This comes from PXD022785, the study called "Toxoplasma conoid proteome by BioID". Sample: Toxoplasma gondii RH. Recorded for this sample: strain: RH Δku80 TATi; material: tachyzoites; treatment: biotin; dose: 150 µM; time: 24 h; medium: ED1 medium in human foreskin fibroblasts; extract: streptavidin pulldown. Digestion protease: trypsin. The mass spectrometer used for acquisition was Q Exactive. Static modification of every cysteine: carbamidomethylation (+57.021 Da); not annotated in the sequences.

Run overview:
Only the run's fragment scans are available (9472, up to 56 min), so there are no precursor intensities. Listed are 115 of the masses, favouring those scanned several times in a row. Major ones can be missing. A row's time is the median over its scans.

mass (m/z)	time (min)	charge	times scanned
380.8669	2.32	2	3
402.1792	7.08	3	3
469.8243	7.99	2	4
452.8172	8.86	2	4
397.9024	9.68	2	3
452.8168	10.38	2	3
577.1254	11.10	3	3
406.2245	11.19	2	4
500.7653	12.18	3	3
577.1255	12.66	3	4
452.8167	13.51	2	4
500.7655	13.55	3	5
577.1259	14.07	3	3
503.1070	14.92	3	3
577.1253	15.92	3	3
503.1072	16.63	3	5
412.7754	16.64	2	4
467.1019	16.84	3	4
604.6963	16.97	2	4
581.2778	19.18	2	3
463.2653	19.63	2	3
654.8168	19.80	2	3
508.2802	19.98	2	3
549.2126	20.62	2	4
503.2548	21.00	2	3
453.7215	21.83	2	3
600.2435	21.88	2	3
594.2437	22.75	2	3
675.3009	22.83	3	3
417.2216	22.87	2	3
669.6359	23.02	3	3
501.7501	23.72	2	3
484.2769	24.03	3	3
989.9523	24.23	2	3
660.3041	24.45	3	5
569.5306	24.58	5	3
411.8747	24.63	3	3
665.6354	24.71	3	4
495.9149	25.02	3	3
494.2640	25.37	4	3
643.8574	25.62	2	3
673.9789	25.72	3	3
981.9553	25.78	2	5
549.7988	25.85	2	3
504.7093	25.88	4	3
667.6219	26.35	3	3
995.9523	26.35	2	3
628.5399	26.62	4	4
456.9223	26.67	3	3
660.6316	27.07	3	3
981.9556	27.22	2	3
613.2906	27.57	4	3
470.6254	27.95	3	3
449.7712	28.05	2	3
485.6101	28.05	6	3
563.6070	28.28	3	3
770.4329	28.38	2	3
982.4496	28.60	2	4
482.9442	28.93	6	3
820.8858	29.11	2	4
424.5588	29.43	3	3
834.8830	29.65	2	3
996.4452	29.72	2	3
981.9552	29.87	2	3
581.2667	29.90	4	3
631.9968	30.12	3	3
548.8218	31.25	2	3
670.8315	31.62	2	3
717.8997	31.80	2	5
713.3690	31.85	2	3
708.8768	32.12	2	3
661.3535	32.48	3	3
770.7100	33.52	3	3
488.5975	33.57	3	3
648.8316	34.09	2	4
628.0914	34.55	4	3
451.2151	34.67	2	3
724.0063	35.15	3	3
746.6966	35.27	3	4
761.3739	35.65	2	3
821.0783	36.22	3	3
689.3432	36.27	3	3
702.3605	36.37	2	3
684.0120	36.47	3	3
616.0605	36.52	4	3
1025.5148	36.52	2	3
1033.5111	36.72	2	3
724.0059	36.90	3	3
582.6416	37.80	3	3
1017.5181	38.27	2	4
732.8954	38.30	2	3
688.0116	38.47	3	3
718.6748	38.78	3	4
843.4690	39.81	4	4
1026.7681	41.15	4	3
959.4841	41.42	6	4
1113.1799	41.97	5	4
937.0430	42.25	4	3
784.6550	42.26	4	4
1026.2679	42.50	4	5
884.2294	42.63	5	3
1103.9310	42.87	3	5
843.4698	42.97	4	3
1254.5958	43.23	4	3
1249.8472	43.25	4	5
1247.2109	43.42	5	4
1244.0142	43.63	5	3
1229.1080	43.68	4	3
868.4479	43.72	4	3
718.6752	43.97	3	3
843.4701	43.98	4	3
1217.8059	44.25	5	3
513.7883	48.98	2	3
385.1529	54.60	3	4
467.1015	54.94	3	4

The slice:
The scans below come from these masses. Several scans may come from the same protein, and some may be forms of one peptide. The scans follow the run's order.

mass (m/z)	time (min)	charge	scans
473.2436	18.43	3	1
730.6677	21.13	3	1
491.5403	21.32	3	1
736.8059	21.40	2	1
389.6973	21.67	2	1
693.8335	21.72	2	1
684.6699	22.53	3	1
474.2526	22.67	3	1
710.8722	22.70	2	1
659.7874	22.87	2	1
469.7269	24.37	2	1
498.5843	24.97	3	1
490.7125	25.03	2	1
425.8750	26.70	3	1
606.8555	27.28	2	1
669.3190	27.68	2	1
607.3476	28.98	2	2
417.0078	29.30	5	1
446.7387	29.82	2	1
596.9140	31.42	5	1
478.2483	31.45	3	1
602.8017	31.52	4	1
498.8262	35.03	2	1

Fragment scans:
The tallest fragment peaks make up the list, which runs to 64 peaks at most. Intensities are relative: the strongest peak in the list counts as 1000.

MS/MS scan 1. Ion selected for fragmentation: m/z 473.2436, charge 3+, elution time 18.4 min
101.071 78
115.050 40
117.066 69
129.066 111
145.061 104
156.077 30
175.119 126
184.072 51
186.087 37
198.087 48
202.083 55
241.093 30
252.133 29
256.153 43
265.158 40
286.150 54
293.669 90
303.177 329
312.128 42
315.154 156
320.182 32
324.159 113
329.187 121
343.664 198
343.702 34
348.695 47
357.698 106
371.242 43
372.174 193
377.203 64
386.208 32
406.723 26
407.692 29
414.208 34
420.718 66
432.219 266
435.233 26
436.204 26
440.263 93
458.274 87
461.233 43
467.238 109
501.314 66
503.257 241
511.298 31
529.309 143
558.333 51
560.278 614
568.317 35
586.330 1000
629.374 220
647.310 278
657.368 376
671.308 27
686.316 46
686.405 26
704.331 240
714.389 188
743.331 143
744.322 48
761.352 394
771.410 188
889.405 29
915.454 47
Fragment ions: 101.071 (imm Q); 115.050 (int(GG)); 117.066 (int(GS-28)); 129.066 (int(AG)); 145.061 (int(GS)); 175.119 (y(1)); 184.072 (int(GGS-18)); 186.087 (int(GAG)); 202.083 (int(GGS)); 252.133 (y(4)^2); 256.153 (b(5)-18^2); 265.158 (b(5)^2); 286.150 (y(2)-17); 293.669 (b(6)^2); 303.177 (y(2)); 315.154 (y(6)-18^2); 320.182 (b(7)-18^2); 324.159 (y(6)^2); 329.187 (b(7)^2); 343.664 (y(7)-18^2); 348.695 (b(8)-18^2); 357.698 (b(8)^2); 371.242 (b(3)); 372.174 (y(8)-18^2); 377.203 (b(9)-18^2); 386.208 (b(9)^2); 407.692 (y(9)-18^2); 414.208 (y(3)-18); 420.718 (b(10)-18^2); 432.219 (y(3)); 436.204 (y(10)-18^2); 440.263 (b(4)-18); 458.274 (b(4)); 467.238 (precursor-18^3); 501.314 (a(5)); 503.257 (y(4)); 511.298 (b(5)-18); 529.309 (b(5)); 558.333 (a(6)); 560.278 (y(5)); 568.317 (b(6)-18); 586.330 (b(6)); 629.374 (a(7)); 647.310 (y(6)); 657.368 (b(7)); 686.316 (y(7)-18); 704.331 (y(7)); 714.389 (b(8)); 744.322 (y(8)-17); 761.352 (y(8)); 771.410 (b(9)); 889.405 (y(10))
Top candidate: RITSAGAGGSGAEQR
Reliability: 99%
Source protein: Acetyl-coA carboxylase ACC2 (TGRH88_058840, A0A7J6JU05)

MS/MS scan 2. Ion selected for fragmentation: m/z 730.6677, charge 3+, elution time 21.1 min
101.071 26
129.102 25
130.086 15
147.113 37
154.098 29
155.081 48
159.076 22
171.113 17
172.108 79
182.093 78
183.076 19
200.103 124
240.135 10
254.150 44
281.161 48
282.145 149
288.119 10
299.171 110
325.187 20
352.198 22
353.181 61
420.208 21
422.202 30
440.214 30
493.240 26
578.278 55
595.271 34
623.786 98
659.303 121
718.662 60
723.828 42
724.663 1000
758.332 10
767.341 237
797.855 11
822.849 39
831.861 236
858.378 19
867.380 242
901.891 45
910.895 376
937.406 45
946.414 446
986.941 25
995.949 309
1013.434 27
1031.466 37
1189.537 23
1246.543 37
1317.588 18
Fragment ions: 101.071 (a(1)); 129.102 (y(1)-18); 130.086 (y(1)-17); 147.113 (y(1)); 155.081 (int(GP)); 159.076 (int(AS)); 171.113 (int(AV)); 172.108 (a(2)); 182.093 (b(2)-18); 183.076 (b(2)-17); 200.103 (b(2)); 281.161 (b(3)-18); 282.145 (b(3)-17); 288.119 (int(SAE)); 299.171 (b(3)); 352.198 (b(4)-18); 353.181 (b(4)-17); 420.208 (y(4)); 440.214 (b(5)-17); 578.278 (y(6)); 595.271 (y(12)^2); 623.786 (y(13)^2); 659.303 (y(14)^2); 723.828 (y(15)^2); 724.663 (precursor-18^3); 758.332 (y(16)-18^2); 767.341 (y(16)^2); 797.855 (b(17)-18^2); 822.849 (y(17)-18^2); 831.861 (y(17)^2); 858.378 (y(18)-18^2); 867.380 (y(18)^2); 901.891 (y(19)-18^2); 910.895 (y(19)^2); 937.406 (y(20)-18^2); 946.414 (y(20)^2); 986.941 (y(21)-18^2); 995.949 (y(21)^2); 1013.434 (b(22)-18^2); 1031.466 (y(22)^2); 1189.537 (y(12)); 1317.588 (y(14))
Top candidate: QAVASAESEAGPGGREDSAGSEK
Reliability: 99%
Source protein: Acetyl-coA carboxylase ACC2 (TGRH88_058840, A0A7J6JU05)

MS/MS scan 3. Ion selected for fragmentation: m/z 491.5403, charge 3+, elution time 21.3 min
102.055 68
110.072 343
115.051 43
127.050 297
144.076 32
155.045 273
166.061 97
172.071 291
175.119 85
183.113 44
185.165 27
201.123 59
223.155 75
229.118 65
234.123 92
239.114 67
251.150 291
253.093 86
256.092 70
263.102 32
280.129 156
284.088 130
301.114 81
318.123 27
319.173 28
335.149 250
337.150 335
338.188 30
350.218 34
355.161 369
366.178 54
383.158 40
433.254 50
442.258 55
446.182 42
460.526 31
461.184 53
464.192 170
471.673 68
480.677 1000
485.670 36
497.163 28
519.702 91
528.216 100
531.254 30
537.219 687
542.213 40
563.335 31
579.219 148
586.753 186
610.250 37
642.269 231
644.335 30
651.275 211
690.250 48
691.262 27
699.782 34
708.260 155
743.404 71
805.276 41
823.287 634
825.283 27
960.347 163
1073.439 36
Fragment ions: 102.055 (imm E); 110.072 (imm H); 144.076 (a(2)); 155.045 (b(2)-17); 172.071 (b(2)); 175.119 (y(1)); 201.123 (int(EV-28)); 223.155 (int(LH-28)); 229.118 (int(EV)); 251.150 (int(LH)); 253.093 (int(HD)); 284.088 (b(3)-17); 301.114 (b(3)); 318.123 (y(2)-17); 335.149 (y(2)); 350.218 (int(VLH)); 366.178 (int(LHD)); 383.158 (b(4)-17); 446.182 (y(3)-18); 464.192 (y(3)); 471.673 (y(7)-18^2); 480.677 (y(7)^2); 497.163 (int(HDED)); 528.216 (y(8)-18^2); 537.219 (y(8)^2); 579.219 (y(4)); 586.753 (y(9)^2); 642.269 (y(10)-18^2); 651.275 (y(10)^2); 690.250 (y(5)-18); 699.782 (y(11)-17^2); 708.260 (y(5)); 805.276 (y(6)-18); 823.287 (y(6)); 960.347 (y(7)); 1073.439 (y(8))
Top candidate: GNEVLHDEDECR
Reliability: 99%
Source protein: Acetyl-coA carboxylase ACC2 (TGRH88_058840, A0A7J6JU05)
Probable second peptide in the scan: THVLPDGSR [z=2] - 239.114 (b(2)); 319.173 (y(3)); 531.254 (y(5)); 644.335 (y(6)); 743.404 (y(7))

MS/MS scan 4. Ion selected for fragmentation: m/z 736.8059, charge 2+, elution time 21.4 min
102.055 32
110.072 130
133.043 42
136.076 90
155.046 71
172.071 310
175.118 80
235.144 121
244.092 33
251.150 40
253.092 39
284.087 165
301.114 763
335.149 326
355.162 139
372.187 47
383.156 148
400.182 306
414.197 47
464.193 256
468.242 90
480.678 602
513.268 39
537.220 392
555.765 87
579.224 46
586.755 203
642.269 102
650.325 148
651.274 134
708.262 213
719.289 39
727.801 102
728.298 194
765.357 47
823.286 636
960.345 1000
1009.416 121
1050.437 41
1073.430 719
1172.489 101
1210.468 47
The same neutral mass as scan 3, in a different charge state and at about the same time. Recurring here: scan 3's y(5), y(6), y(7), y(7)^2, y(8), y(8)^2, y(9)^2 and y(10)^2.
Fragment ions: 102.055 (imm E); 110.072 (imm H); 133.043 (imm C(cam)); 155.046 (b(2)-17); 172.071 (b(2)); 175.118 (y(1)); 244.092 (int(NE)); 251.150 (int(LH)); 253.092 (int(HD)); 284.087 (b(3)-17); 301.114 (b(3)); 335.149 (y(2)); 372.187 (a(4)); 383.156 (b(4)-17); 400.182 (b(4)); 464.193 (y(3)); 480.678 (y(7)^2); 513.268 (b(5)); 537.220 (y(8)^2); 579.224 (y(4)); 586.755 (y(9)^2); 642.269 (y(10)-18^2); 650.325 (b(6)); 651.274 (y(10)^2); 708.262 (y(5)); 727.801 (precursor-18^2); 728.298 (precursor-17^2); 765.357 (b(7)); 823.286 (y(6)); 960.345 (y(7)); 1009.416 (b(9)); 1073.430 (y(8)); 1172.489 (y(9))
Top candidate: GNEVLHDEDECR
Reliability: 99%
Source protein: Acetyl-coA carboxylase ACC2 (TGRH88_058840, A0A7J6JU05)

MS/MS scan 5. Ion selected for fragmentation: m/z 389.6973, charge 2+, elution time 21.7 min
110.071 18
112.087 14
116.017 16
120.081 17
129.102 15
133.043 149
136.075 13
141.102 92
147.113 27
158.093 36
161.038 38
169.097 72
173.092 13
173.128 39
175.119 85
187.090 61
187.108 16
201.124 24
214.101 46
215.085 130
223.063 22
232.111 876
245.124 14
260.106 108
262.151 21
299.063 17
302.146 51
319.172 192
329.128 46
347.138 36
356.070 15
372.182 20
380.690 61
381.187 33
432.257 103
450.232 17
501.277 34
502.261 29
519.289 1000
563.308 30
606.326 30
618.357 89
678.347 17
Fragment ions: 112.087 (imm R-17); 133.043 (a(1)); 158.093 (y(1)-17); 169.097 (int(VS-18)); 173.128 (int(SL-28)); 175.119 (y(1)); 187.108 (int(VS)); 201.124 (int(SL)); 232.111 (a(2)); 245.124 (y(2)-17); 260.106 (b(2)); 262.151 (y(2)); 302.146 (y(3)-17); 319.172 (y(3)); 329.128 (b(3)-18); 347.138 (b(3)); 380.690 (precursor-18^2); 381.187 (precursor-17^2); 432.257 (y(4)); 501.277 (y(5)-18); 502.261 (y(5)-17); 519.289 (y(5)); 618.357 (y(6))
Top candidate: CVSLGSR
Reliability: 99%
Source protein: Acetyl-coA carboxylase ACC2 (TGRH88_058840, A0A7J6JU05)

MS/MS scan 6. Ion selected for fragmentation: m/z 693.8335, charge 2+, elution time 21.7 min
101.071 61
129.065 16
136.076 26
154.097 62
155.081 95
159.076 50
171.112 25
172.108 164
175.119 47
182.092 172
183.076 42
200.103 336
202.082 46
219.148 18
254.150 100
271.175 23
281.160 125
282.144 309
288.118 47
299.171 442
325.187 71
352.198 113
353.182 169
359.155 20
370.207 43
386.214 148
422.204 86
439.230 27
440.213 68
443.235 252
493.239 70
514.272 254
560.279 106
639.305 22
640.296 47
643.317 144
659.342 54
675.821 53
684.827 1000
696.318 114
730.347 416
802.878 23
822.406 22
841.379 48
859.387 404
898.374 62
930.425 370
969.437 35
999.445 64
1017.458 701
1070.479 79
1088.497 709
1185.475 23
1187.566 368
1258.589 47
Relative to scan 2, this peptide measures about 803.33 Da lighter. Shared peaks include that scan's b(2) and b(3). Shifted by that mass: that scan's y(12) to 386.214 (y(4) here), y(14) to 514.272 (y(6) here).
Fragment ions: 101.071 (a(1)); 129.065 (int(AG)); 155.081 (int(GP)); 159.076 (int(AS)); 171.112 (int(AV)); 172.108 (a(2)); 175.119 (y(1)); 182.092 (b(2)-18); 183.076 (b(2)-17); 200.103 (b(2)); 271.175 (a(3)); 281.160 (b(3)-18); 282.144 (b(3)-17); 288.118 (int(SAE)); 299.171 (b(3)); 352.198 (b(4)-18); 353.182 (b(4)-17); 359.155 (int(ASAE)); 370.207 (b(4)); 386.214 (y(4)); 439.230 (b(5)-18); 440.213 (b(5)-17); 443.235 (y(5)); 514.272 (y(6)); 639.305 (b(7)-18); 640.296 (b(7)-17); 643.317 (y(7)); 684.827 (precursor-18^2); 730.347 (y(8)); 841.379 (y(9)-18); 859.387 (y(9)); 930.425 (y(10)); 999.445 (y(11)-18); 1017.458 (y(11)); 1070.479 (y(12)-18); 1088.497 (y(12)); 1187.566 (y(13)); 1258.589 (y(14))
Top candidate: QAVASAESEAGPGGR
Reliability: 99%
Source protein: Acetyl-coA carboxylase ACC2 (TGRH88_058840, A0A7J6JU05)

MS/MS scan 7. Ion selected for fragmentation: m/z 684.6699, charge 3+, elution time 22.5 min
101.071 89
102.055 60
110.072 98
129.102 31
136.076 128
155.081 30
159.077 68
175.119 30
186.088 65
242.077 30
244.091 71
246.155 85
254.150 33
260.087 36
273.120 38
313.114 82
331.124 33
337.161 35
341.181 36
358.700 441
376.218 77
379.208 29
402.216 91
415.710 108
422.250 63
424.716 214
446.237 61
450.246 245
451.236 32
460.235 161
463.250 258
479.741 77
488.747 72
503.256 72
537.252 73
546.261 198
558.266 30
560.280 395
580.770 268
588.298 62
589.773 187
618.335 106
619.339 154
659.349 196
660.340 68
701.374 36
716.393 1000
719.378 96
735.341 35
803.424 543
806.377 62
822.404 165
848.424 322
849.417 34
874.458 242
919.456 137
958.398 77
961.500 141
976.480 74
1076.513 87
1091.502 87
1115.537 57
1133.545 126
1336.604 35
Fragment ions: 101.071 (imm Q); 102.055 (imm E); 110.072 (imm H); 129.102 (y(1)-18); 155.081 (int(PG)); 159.077 (int(SA)); 242.077 (int(GDS-18)); 244.091 (int(AGD)); 254.150 (int(PGV)); 260.087 (int(GDS)); 331.124 (int(AGDS)); 337.161 (int(GAHA)); 341.181 (int(APAT)); 358.700 (y(7)^2); 376.218 (y(3)); 379.208 (b(4)); 402.216 (y(8)^2); 415.710 (b(9)-18^2); 422.250 (a(5)); 424.716 (b(9)^2); 450.246 (b(5)); 460.235 (b(10)^2); 463.250 (y(4)); 479.741 (b(11)-18^2); 488.747 (b(11)^2); 537.252 (b(12)-18^2); 546.261 (b(12)^2); 558.266 (y(12)-18^2); 580.770 (b(13)-18^2); 589.773 (b(13)^2); 618.335 (b(7)); 619.339 (y(6)); 701.374 (b(8)-18); 716.393 (y(7)); 719.378 (b(8)); 803.424 (y(8)); 848.424 (b(9)); 874.458 (y(9)); 919.456 (b(10)); 961.500 (y(10)); 976.480 (b(11)); 1076.513 (y(11)); 1091.502 (b(12)); 1115.537 (y(12)-18); 1133.545 (y(12)); 1336.604 (b(15))
Top candidate: IGAHAPATEAGDSASPGVSTQK
Reliability: 99%
Source protein: Acetyl-coA carboxylase ACC2 (TGRH88_058840, A0A7J6JU05)

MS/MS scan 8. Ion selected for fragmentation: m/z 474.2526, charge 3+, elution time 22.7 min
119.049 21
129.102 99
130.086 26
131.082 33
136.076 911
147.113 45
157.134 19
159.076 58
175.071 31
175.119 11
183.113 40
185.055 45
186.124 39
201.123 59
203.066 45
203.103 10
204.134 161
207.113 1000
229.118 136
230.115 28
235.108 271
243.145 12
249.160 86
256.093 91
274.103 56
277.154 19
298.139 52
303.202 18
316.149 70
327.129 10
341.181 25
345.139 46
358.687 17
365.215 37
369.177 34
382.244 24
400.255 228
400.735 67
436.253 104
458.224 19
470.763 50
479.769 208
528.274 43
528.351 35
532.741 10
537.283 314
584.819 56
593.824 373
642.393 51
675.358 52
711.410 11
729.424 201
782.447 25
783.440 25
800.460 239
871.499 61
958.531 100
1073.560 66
Fragment ions: 129.102 (y(1)-18); 130.086 (y(1)-17); 131.082 (int(SA-28)); 136.076 (imm Y); 147.113 (y(1)); 159.076 (int(SA)); 175.071 (int(DS-28)); 185.055 (int(DS-18)); 186.124 (y(2)-18); 201.123 (int(LD-28)); 203.066 (int(DS)); 204.134 (y(2)); 207.113 (a(2)); 229.118 (int(LD)); 230.115 (int(SAA)); 235.108 (b(2)); 243.145 (int(NK)); 249.160 (int(YL-28)); 256.093 (int(DSA-18)); 274.103 (int(DSA)); 277.154 (int(YL)); 298.139 (int(LDS-18)); 303.202 (y(3)); 316.149 (int(LDS)); 345.139 (int(DSAA)); 365.215 (y(7)^2); 382.244 (y(4)-18); 400.255 (y(4)); 400.735 (y(8)^2); 436.253 (y(9)^2); 470.763 (y(10)-18^2); 479.769 (y(10)^2); 528.274 (y(11)-18^2); 528.351 (y(5)); 537.283 (y(11)^2); 584.819 (y(12)-18^2); 593.824 (y(12)^2); 642.393 (y(6)); 675.358 (y(13)^2); 711.410 (y(7)-18); 729.424 (y(7)); 782.447 (y(8)-18); 783.440 (y(8)-17); 800.460 (y(8)); 871.499 (y(9)); 958.531 (y(10)); 1073.560 (y(11))
Top candidate: AYLDSAASNKPVGK
Reliability: 99%
Source protein: Acetyl-coA carboxylase ACC2 (TGRH88_058840, A0A7J6JU05)

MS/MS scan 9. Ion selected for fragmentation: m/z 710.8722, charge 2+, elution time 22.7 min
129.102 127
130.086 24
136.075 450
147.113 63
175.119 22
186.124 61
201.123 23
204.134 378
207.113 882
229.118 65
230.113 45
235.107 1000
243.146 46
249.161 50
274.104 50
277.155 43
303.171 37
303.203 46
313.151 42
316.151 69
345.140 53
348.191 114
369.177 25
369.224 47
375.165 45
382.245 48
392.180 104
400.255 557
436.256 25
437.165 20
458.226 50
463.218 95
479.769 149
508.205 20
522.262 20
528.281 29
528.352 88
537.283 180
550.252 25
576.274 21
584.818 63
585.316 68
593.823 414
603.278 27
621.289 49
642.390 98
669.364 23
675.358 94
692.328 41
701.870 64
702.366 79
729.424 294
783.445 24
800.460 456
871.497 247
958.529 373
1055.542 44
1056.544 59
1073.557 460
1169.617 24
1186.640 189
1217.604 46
Same neutral mass as scan 8, in a different charge state and at about the same time. The peaks in common include that scan's y(9), y(9)^2, y(10), y(10)^2, y(11), y(11)^2, y(12)^2 and y(13)^2.
Fragment ions: 129.102 (y(1)-18); 130.086 (y(1)-17); 136.075 (imm Y); 147.113 (y(1)); 186.124 (y(2)-18); 201.123 (int(LD-28)); 204.134 (y(2)); 207.113 (a(2)); 229.118 (int(LD)); 230.113 (int(SAA)); 235.107 (b(2)); 243.146 (int(NK)); 249.161 (int(YL-28)); 274.104 (int(DSA)); 277.155 (int(YL)); 303.203 (y(3)); 316.151 (int(LDS)); 345.140 (int(DSAA)); 348.191 (b(3)); 382.245 (y(4)-18); 392.180 (int(YLD)); 400.255 (y(4)); 436.256 (y(9)^2); 463.218 (b(4)); 479.769 (y(10)^2); 528.281 (y(11)-18^2); 528.352 (y(5)); 537.283 (y(11)^2); 550.252 (b(5)); 584.818 (y(12)-18^2); 585.316 (y(12)-17^2); 593.823 (y(12)^2); 603.278 (b(6)-18); 621.289 (b(6)); 642.390 (y(6)); 675.358 (y(13)^2); 692.328 (b(7)); 701.870 (precursor-18^2); 702.366 (precursor-17^2); 729.424 (y(7)); 800.460 (y(8)); 871.497 (y(9)); 958.529 (y(10)); 1055.542 (y(11)-18); 1073.557 (y(11)); 1169.617 (y(12)-17); 1186.640 (y(12)); 1217.604 (b(12))
Top candidate: AYLDSAASNKPVGK
Reliability: 99%
Source protein: Acetyl-coA carboxylase ACC2 (TGRH88_058840, A0A7J6JU05)

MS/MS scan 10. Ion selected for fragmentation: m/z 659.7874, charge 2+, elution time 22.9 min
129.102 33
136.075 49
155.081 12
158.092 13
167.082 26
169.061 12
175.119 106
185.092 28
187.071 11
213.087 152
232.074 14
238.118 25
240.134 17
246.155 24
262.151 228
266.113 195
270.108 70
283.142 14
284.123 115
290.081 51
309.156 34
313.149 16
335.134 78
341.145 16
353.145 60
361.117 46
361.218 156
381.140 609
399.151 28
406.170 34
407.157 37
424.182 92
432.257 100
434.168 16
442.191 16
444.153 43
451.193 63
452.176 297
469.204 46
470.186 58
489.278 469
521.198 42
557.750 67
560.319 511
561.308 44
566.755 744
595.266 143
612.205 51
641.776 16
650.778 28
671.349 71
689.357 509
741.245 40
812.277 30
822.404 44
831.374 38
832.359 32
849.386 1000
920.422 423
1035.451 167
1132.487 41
Fragment ions: 155.081 (int(GP)); 158.092 (y(1)-17); 169.061 (b(2)-18); 175.119 (y(1)); 185.092 (int(PD-28)); 187.071 (b(2)); 213.087 (int(PD)); 232.074 (int(AC)); 262.151 (y(2)); 266.113 (b(3)-18); 270.108 (int(GPD)); 284.123 (b(3)); 290.081 (int(CE)); 341.145 (int(GPDA)); 361.117 (int(ACE)); 361.218 (y(3)); 381.140 (b(4)-18); 399.151 (b(4)); 432.257 (y(4)); 442.191 (a(5)); 444.153 (int(PDAC)); 452.176 (b(5)-18); 470.186 (b(5)); 489.278 (y(5)); 557.750 (y(11)-18^2); 560.319 (y(6)); 566.755 (y(11)^2); 595.266 (y(12)^2); 612.205 (b(6)-18); 650.778 (precursor-18^2); 671.349 (y(7)-18); 689.357 (y(7)); 741.245 (b(7)-18); 831.374 (y(8)-18); 832.359 (y(8)-17); 849.386 (y(8)); 920.422 (y(9)); 1035.451 (y(10))
Top candidate: EGPDACEAGAVSR
Reliability: 99%
Source protein: Acetyl-coA carboxylase ACC2 (TGRH88_058840, A0A7J6JU05)

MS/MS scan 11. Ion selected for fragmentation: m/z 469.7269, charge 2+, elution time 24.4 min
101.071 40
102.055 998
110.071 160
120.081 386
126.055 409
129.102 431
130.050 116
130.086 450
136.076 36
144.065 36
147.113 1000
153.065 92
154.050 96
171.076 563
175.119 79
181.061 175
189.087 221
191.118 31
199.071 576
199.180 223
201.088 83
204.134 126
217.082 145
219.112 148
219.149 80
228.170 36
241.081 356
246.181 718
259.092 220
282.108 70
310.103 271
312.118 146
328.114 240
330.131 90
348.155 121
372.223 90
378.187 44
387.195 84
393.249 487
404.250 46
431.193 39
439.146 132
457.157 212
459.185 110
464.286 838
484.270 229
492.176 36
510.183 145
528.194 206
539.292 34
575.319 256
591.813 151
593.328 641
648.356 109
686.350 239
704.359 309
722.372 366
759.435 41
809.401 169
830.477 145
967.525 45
Fragment ions: 102.055 (a(1)); 120.081 (imm F); 129.102 (y(1)-18); 130.086 (y(1)-17); 147.113 (y(1)); 189.087 (a(2)); 191.118 (int(AF-28)); 199.071 (b(2)-18); 201.088 (int(EA)); 217.082 (b(2)); 219.112 (int(AF)); 228.170 (y(2)-18); 241.081 (int(EE-18)); 246.181 (y(2)); 259.092 (int(EE)); 312.118 (int(EEA-18)); 328.114 (b(3)-18); 330.131 (int(EEA)); 348.155 (int(EAF)); 393.249 (y(3)); 457.157 (b(4)-18); 464.286 (y(4)); 528.194 (b(5)-18); 575.319 (y(5)-18); 593.328 (y(5)); 704.359 (y(6)-18); 722.372 (y(6)); 809.401 (y(7))
Top candidate: ESEEAFVK
Reliability: 99%
Source protein: Acetyl-coA carboxylase ACC2 (TGRH88_058840, A0A7J6JU05)

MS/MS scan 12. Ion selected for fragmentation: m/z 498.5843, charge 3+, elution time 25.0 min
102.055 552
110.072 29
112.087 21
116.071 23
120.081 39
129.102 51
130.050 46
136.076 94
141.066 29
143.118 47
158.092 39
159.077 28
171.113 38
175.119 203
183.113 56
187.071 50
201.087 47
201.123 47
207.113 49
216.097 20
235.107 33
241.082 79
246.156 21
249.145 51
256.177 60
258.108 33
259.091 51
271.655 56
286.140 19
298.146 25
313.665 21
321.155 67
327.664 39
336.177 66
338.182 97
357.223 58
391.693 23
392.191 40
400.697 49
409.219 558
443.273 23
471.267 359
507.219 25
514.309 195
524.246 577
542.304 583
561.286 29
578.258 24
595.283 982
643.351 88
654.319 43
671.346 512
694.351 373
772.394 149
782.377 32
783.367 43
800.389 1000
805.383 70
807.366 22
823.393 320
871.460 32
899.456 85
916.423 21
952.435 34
Fragment ions: 102.055 (imm E); 112.087 (imm R-17); 120.081 (b(2)-17^2); 136.076 (imm Y); 143.118 (int(VA-28)); 158.092 (y(1)-17); 159.077 (int(AD-28)); 171.113 (int(VA)); 175.119 (y(1)); 183.113 (int(VT-18)); 187.071 (int(AD)); 201.087 (int(AE)); 201.123 (int(VT)); 207.113 (int(AY-28)); 216.097 (int(TN)); 235.107 (int(AY)); 241.082 (int(EE-18)); 256.177 (b(2)); 258.108 (int(ADA)); 259.091 (int(EE)); 271.655 (b(5)^2); 286.140 (int(VAD)); 298.146 (y(5)^2); 321.155 (y(2)-17); 327.664 (b(6)-17^2); 336.177 (b(6)^2); 338.182 (y(2)); 357.223 (b(3)); 391.693 (b(7)-18^2); 392.191 (y(3)-17); 400.697 (b(7)^2); 409.219 (y(3)); 443.273 (a(4)); 471.267 (b(4)); 507.219 (y(4)-17); 514.309 (a(5)); 524.246 (y(4)); 542.304 (b(5)); 578.258 (y(5)-17); 595.283 (y(5)); 643.351 (a(6)); 654.319 (b(6)-17); 671.346 (b(6)); 694.351 (y(6)); 772.394 (a(7)); 782.377 (b(7)-18); 783.367 (b(7)-17); 800.389 (b(7)); 805.383 (y(7)-18); 823.393 (y(7)); 871.460 (a(8)); 899.456 (b(8)); 952.435 (y(8))
Top candidate: RVTNAEEVADAYR
Reliability: 99%
Source protein: Acetyl-coA carboxylase ACC2 (TGRH88_058840, A0A7J6JU05)

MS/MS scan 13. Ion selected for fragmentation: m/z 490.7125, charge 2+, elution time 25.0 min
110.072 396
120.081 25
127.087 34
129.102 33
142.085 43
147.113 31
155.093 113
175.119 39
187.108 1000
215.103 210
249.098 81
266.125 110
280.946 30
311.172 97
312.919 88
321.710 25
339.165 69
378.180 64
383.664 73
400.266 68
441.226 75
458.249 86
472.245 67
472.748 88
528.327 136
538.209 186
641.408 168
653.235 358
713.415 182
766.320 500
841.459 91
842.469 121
Fragment ions: 129.102 (y(1)-18); 147.113 (y(1)); 187.108 (a(2)); 215.103 (b(2)); 378.180 (y(3)); 383.664 (y(6)^2); 538.209 (y(4)); 653.235 (y(5)); 766.320 (y(6))
Top candidate: DVLDCCAK
Reliability: 99%
Source protein: Acetyl-coA carboxylase ACC2 (TGRH88_058840, A0A7J6JU05)

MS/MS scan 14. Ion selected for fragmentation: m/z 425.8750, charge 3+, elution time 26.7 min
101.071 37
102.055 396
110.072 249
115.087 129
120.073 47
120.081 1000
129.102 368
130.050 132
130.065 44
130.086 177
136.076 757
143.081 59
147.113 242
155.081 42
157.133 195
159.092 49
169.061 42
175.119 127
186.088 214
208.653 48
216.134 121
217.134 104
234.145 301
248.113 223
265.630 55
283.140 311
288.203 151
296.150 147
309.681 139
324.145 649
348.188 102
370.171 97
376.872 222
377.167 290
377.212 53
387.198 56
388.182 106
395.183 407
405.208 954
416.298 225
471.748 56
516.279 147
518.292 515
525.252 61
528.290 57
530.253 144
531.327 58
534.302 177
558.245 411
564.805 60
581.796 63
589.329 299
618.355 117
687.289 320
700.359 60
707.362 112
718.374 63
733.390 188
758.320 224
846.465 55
Fragment ions: 102.055 (imm E); 110.072 (imm H); 129.102 (y(1)-18); 130.086 (y(1)-17); 136.076 (imm Y); 147.113 (y(1)); 159.092 (imm W); 216.134 (y(2)-18); 234.145 (y(2)); 296.150 (a(2)); 324.145 (b(2)); 348.188 (y(3)); 387.198 (y(4)-18); 388.182 (y(4)-17); 395.183 (b(3)); 405.208 (y(4)); 518.292 (y(5)); 530.253 (a(4)); 558.245 (b(4)); 589.329 (y(6)); 687.289 (b(5)); 700.359 (y(7)-18); 718.374 (y(7)); 758.320 (b(6))
Top candidate: HWAYEALGNSK
Reliability: 99%
Source protein: Acetyl-coA carboxylase ACC2 (TGRH88_058840, A0A7J6JU05)

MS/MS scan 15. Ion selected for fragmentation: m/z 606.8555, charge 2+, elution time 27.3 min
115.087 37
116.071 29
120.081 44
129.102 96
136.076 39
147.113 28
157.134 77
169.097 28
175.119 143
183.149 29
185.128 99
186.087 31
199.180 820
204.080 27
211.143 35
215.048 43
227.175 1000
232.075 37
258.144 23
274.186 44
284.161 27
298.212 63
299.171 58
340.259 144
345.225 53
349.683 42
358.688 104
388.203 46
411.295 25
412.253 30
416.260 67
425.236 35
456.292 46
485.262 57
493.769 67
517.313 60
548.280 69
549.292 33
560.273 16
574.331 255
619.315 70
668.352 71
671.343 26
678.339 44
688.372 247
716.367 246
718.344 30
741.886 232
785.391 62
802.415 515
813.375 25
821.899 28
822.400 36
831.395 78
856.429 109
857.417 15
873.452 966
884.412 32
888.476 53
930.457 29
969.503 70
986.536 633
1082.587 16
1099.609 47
Fragment ions: 157.134 (int(IA-28)); 175.119 (y(1)); 185.128 (int(IA)); 186.087 (int(AN)); 199.180 (a(2)); 227.175 (b(2)); 274.186 (y(2)); 298.212 (int(LIA)); 299.171 (int(IAN)); 340.259 (b(3)); 345.225 (y(3)); 411.295 (b(4)); 412.253 (int(LIAN)); 416.260 (y(4)); 485.262 (y(10)-17^2); 493.769 (y(10)^2); 517.313 (y(5)); 574.331 (y(6)); 671.343 (y(7)-17); 688.372 (y(7)); 785.391 (y(8)-17); 802.415 (y(8)); 856.429 (y(9)-17); 873.452 (y(9)); 969.503 (y(10)-17); 986.536 (y(10)); 1082.587 (y(11)-17)
Top candidate: ILIANNGTAAVR
Reliability: 99%
Source protein: Acetyl-coA carboxylase ACC2 (TGRH88_058840, A0A7J6JU05)

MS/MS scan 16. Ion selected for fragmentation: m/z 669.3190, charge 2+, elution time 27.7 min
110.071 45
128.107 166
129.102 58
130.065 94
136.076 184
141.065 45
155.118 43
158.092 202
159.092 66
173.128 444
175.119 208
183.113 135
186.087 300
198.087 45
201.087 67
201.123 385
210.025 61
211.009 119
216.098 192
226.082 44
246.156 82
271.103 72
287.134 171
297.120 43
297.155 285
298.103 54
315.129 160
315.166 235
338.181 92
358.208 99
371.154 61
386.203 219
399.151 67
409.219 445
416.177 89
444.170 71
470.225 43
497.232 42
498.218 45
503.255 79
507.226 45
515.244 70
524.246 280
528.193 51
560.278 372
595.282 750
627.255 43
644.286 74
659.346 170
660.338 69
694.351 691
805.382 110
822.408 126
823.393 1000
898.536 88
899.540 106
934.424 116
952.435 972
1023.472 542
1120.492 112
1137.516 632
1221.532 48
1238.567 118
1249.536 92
Against scan 12, the neutral mass is about 156.11 Da lighter. The peaks in common include scan 12's y(1), y(2), y(3), y(4), y(5), y(6), y(7) and y(8). Shifted by that mass: that scan's b(4) to 315.166 (b(3) here), b(5) to 386.203 (b(4) here), b(6) to 515.244 (b(5) here), b(7) to 644.286 (b(6) here).
Fragment ions: 136.076 (imm Y); 158.092 (y(1)-17); 173.128 (a(2)); 175.119 (y(1)); 183.113 (b(2)-18); 186.087 (int(NA)); 198.087 (int(TN-18)); 201.087 (int(AE)); 201.123 (b(2)); 216.098 (int(TN)); 287.134 (int(TNA)); 297.120 (int(NAE-18)); 297.155 (b(3)-18); 315.129 (int(NAE)); 315.166 (b(3)); 338.181 (y(2)); 358.208 (a(4)); 386.203 (b(4)); 409.219 (y(3)); 416.177 (int(TNAE)); 444.170 (int(NAEE)); 497.232 (b(5)-18); 498.218 (b(5)-17); 515.244 (b(5)); 524.246 (y(4)); 595.282 (y(5)); 627.255 (b(6)-17); 644.286 (b(6)); 694.351 (y(6)); 805.382 (y(7)-18); 823.393 (y(7)); 934.424 (y(8)-18); 952.435 (y(8)); 1023.472 (y(9)); 1120.492 (y(10)-17); 1137.516 (y(10)); 1221.532 (y(11)-17); 1238.567 (y(11))
Top candidate: VTNAEEVADAYR
Reliability: 99%
Source protein: Acetyl-coA carboxylase ACC2 (TGRH88_058840, A0A7J6JU05)

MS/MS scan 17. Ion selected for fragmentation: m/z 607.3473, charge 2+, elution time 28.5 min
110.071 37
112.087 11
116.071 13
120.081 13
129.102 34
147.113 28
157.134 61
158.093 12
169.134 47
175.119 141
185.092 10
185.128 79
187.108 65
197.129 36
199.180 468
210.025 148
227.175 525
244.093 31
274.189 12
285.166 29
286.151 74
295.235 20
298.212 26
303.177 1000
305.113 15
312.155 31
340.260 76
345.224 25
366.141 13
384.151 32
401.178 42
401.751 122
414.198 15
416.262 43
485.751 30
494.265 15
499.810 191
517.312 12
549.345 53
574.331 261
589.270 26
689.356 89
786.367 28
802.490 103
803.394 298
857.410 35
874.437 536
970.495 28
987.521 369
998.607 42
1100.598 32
Relative to scan 15, the neutral mass is about 0.98 Da heavier. Shared peaks include that scan's b(2), b(3), y(1), y(2), y(3), y(4), y(5) and y(6). Shifted by that mass, divided by the ion's charge: scan 15's y(7) to 689.356, y(8) to 803.394, y(9) to 874.437, y(10) to 987.521, y(10)^2 to 494.265.
Fragment ions: 112.087 (imm R-17); 157.134 (int(IA-28)); 158.093 (y(1)-17); 175.119 (y(1)); 185.128 (int(IA)); 199.180 (a(2)); 227.175 (b(2)); 274.189 (y(2)); 298.212 (int(LIA)); 340.260 (b(3)); 345.224 (y(3)); 414.198 (int(IANN(deam))); 416.262 (y(4)); 485.751 (y(10)-17^2); 494.265 (y(10)^2); 517.312 (y(5)); 574.331 (y(6)); 689.356 (y(7)); 786.367 (y(8)-17); 803.394 (y(8)); 857.410 (y(9)-17); 874.437 (y(9)); 970.495 (y(10)-17); 987.521 (y(10)); 1100.598 (y(11))
Top candidate: ILIANN(deam)GTAAVR
Reliability: 99%
Source protein: Acetyl-coA carboxylase ACC2 (TGRH88_058840, A0A7J6JU05)

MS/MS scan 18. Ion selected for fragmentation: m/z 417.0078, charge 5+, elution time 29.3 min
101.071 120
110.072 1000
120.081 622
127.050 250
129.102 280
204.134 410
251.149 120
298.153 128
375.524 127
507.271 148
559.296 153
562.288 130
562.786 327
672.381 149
Fragment ions: 101.071 (imm Q); 110.072 (imm H); 120.081 (imm F); 129.102 (y(1)-18); 204.134 (y(2)); 251.149 (int(IH)); 507.271 (y(9)^2); 559.296 (y(5)); 562.786 (y(10)-17^2); 672.381 (y(6))
Top candidate: GNIHAFNDAQFGHLFAHGK
Reliability: 60%
Alternative assignments: another sequence or form, 40%
Source protein: Acetyl-coA carboxylase ACC2 (TGRH88_058840, A0A7J6JU05), if the peptide is right

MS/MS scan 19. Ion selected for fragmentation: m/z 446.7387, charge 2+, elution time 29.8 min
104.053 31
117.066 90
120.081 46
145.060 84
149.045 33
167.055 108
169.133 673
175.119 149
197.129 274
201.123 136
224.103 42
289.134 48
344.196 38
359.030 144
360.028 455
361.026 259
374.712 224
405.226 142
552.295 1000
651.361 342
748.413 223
Fragment ions: 104.053 (imm M); 117.066 (a(2)); 120.081 (imm F); 145.060 (b(2)); 169.133 (int(PV-28)); 175.119 (y(1)); 197.129 (int(PV)); 224.103 (b(3)-18); 289.134 (y(2)-17); 344.196 (int(PVF)); 374.712 (y(6)^2); 405.226 (y(3)); 552.295 (y(4)); 651.361 (y(5)); 748.413 (y(6))
Top candidate: GSPVFVMR
Reliability: 99%
Source protein: Acetyl-coA carboxylase ACC2 (TGRH88_058840, A0A7J6JU05)

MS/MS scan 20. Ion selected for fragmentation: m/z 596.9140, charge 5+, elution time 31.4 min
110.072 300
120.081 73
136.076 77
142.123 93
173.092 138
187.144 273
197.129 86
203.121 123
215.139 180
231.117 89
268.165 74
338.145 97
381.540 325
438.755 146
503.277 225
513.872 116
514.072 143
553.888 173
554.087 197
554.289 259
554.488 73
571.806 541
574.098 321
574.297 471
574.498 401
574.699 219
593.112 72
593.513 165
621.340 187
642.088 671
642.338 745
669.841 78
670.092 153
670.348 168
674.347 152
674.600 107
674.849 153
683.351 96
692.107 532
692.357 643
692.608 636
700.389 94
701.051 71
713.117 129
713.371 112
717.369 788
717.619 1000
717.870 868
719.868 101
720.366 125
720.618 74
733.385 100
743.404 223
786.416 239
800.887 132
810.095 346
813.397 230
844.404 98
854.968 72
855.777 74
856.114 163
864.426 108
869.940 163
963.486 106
Fragment ions: 110.072 (imm H); 120.081 (imm F); 187.144 (a(2)); 197.129 (b(2)-18); 215.139 (b(2)); 268.165 (b(3)-18); 338.145 (int(AEH)); 381.540 (y(9)^3); 438.755 (y(7)^2); 503.277 (y(8)^2); 553.888 (y(24)^5); 554.087 (y(24)^5+i); 554.289 (y(24)^5+2i); 554.488 (y(24)^5+3i); 571.806 (y(9)^2); 574.098 (y(25)^5); 574.297 (y(25)^5+i); 574.498 (y(25)^5+2i); 574.699 (y(25)^5+3i); 593.112 (precursor-18^5); 621.340 (y(10)^2); 700.389 (y(18)^3); 743.404 (y(19)^3); 786.416 (y(20)^3); 810.095 (y(21)^3); 813.397 (b(15)^2); 855.777 (y(22)^3); 856.114 (y(22)^3+i); 869.940 (b(16)^2)
Top candidate: ITAEHAEESFRPTVGLVHELTFRPSR via the M+1 peak
Reliability: 90%
Source protein: Acetyl-coA carboxylase ACC2 (TGRH88_058840, A0A7J6JU05)

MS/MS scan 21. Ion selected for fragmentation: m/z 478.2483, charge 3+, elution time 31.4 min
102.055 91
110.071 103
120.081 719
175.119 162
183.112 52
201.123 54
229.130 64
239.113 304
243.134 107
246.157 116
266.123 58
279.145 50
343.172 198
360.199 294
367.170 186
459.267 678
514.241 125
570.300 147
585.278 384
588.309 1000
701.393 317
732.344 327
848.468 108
Fragment ions: 102.055 (imm E); 110.071 (imm H); 120.081 (imm F); 175.119 (y(1)); 229.130 (y(2)-17); 239.113 (b(2)); 243.134 (int(LE)); 246.157 (y(2)); 266.123 (int(HQ)); 343.172 (y(3)-17); 360.199 (y(3)); 367.170 (b(3)); 459.267 (y(4)); 514.241 (b(4)); 570.300 (y(5)-18); 585.278 (b(5)); 588.309 (y(5)); 701.393 (y(6)); 732.344 (b(6)); 848.468 (y(7))
Top candidate: THQFAFLEVNAR
Reliability: 99%
Source protein: Acetyl-coA carboxylase ACC2 (TGRH88_058840, A0A7J6JU05)

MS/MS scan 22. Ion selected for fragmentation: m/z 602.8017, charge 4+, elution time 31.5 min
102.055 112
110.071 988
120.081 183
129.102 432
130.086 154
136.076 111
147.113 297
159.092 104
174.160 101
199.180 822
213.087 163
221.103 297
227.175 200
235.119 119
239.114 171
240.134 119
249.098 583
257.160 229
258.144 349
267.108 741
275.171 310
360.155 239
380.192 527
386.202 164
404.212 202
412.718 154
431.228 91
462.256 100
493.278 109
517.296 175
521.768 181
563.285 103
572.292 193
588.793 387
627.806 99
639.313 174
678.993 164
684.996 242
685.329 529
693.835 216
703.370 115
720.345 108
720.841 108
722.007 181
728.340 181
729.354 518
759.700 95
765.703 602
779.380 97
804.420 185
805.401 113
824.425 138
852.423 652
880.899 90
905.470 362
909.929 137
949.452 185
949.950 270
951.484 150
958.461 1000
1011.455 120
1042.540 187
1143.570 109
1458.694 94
Fragment ions: 102.055 (imm E); 110.071 (imm H); 120.081 (imm F); 129.102 (y(1)-18); 130.086 (y(1)-17); 147.113 (y(1)); 159.092 (imm W); 199.180 (a(2)); 213.087 (int(PD)); 221.103 (int(TH-18)); 227.175 (b(2)); 235.119 (int(HP)); 239.114 (int(TH)); 249.098 (int(EH-18)); 257.160 (y(2)-18); 258.144 (y(2)-17); 267.108 (int(EH)); 275.171 (y(2)); 360.155 (int(PDF)); 380.192 (int(LEH)); 386.202 (y(3)-18); 404.212 (y(3)); 493.278 (b(4)); 517.296 (y(4)); 521.768 (y(8)^2); 563.285 (y(9)-18^2); 572.292 (y(9)^2); 627.806 (y(10)-18^2); 639.313 (y(16)^3); 684.996 (y(17)^3); 685.329 (y(11)-17^2); 693.835 (y(11)^2); 703.370 (y(5)); 720.345 (y(12)-18^2); 720.841 (y(12)-17^2); 729.354 (y(12)^2); 765.703 (y(19)^3); 804.420 (y(6)); 824.425 (a(7)); 852.423 (b(7)); 905.470 (y(7)); 909.929 (y(15)^2); 949.452 (y(16)-18^2); 949.950 (y(16)-17^2); 951.484 (b(8)); 958.461 (y(16)^2); 1042.540 (y(8)); 1143.570 (y(9))
Top candidate: ILEHPDFVANETHTTWLEQK
Reliability: 99%
Source protein: Acetyl-coA carboxylase ACC2 (TGRH88_058840, A0A7J6JU05)

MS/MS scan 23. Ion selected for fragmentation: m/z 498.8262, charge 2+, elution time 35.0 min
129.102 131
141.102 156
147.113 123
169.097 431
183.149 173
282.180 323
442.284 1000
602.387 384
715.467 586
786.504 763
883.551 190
Fragment ions: 129.102 (y(1)-18); 141.102 (int(PA-28)); 147.113 (y(1)); 169.097 (int(PA)); 183.149 (a(2)); 282.180 (b(3)); 442.284 (y(8)^2); 602.387 (y(5)); 715.467 (y(6)); 786.504 (y(7)); 883.551 (y(8))
Top candidate: LPAILQTLK
Reliability: 99%
Source protein: Acetyl-coA carboxylase ACC2 (TGRH88_058840, A0A7J6JU05)

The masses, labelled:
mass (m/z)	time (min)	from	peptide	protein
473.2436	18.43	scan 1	RITSAGAGGSGAEQR	Acetyl-coA carboxylase ACC2 (A0A7J6JU05)
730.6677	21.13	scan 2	QAVASAESEAGPGGREDSAGSEK	Acetyl-coA carboxylase ACC2 (A0A7J6JU05)
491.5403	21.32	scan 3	GNEVLHDEDECR	Acetyl-coA carboxylase ACC2 (A0A7J6JU05)
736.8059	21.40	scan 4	GNEVLHDEDECR	Acetyl-coA carboxylase ACC2 (A0A7J6JU05)
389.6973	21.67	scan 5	CVSLGSR	Acetyl-coA carboxylase ACC2 (A0A7J6JU05)
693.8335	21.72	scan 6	QAVASAESEAGPGGR	Acetyl-coA carboxylase ACC2 (A0A7J6JU05)
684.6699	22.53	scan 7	IGAHAPATEAGDSASPGVSTQK	Acetyl-coA carboxylase ACC2 (A0A7J6JU05)
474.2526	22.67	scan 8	AYLDSAASNKPVGK	Acetyl-coA carboxylase ACC2 (A0A7J6JU05)
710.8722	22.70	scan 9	AYLDSAASNKPVGK	Acetyl-coA carboxylase ACC2 (A0A7J6JU05)
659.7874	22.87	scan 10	EGPDACEAGAVSR	Acetyl-coA carboxylase ACC2 (A0A7J6JU05)
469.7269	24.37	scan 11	ESEEAFVK	Acetyl-coA carboxylase ACC2 (A0A7J6JU05)
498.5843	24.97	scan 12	RVTNAEEVADAYR	Acetyl-coA carboxylase ACC2 (A0A7J6JU05)
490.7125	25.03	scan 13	DVLDCCAK	Acetyl-coA carboxylase ACC2 (A0A7J6JU05)
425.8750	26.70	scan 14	HWAYEALGNSK	Acetyl-coA carboxylase ACC2 (A0A7J6JU05)
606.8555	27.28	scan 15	ILIANNGTAAVR	Acetyl-coA carboxylase ACC2 (A0A7J6JU05)
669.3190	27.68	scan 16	VTNAEEVADAYR	Acetyl-coA carboxylase ACC2 (A0A7J6JU05)
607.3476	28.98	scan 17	ILIANN(deam)GTAAVR	Acetyl-coA carboxylase ACC2 (A0A7J6JU05)
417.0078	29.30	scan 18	GNIHAFNDAQFGHLFAHGK (uncertain)	Acetyl-coA carboxylase ACC2 (A0A7J6JU05), if the peptide is right
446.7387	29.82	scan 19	GSPVFVMR	Acetyl-coA carboxylase ACC2 (A0A7J6JU05)
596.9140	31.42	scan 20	ITAEHAEESFRPTVGLVHELTFRPSR via the M+1 peak	Acetyl-coA carboxylase ACC2 (A0A7J6JU05)
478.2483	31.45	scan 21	THQFAFLEVNAR	Acetyl-coA carboxylase ACC2 (A0A7J6JU05)
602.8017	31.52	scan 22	ILEHPDFVANETHTTWLEQK	Acetyl-coA carboxylase ACC2 (A0A7J6JU05)
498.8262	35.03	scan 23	LPAILQTLK	Acetyl-coA carboxylase ACC2 (A0A7J6JU05)

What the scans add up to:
- Scans 1, 2, 3, 4, 5, 6, 7, 8, 9, 10, 11, 12, 13, 14, 15, 16, 17, 19, 20, 21, 22 and 23: 19 peptides of Acetyl-coA carboxylase ACC2 (TGRH88_058840, A0A7J6JU05). These scans cover residues 10-31, 44-66, 128-152, 202-213, 220-230, 299-307, 376-383, 403-415, 423-430, 450-456, 511-522, 559-572, 579-604, 666-685, 717-724 and 777-791 of its 3400 residues. Scan 18 may belong here too.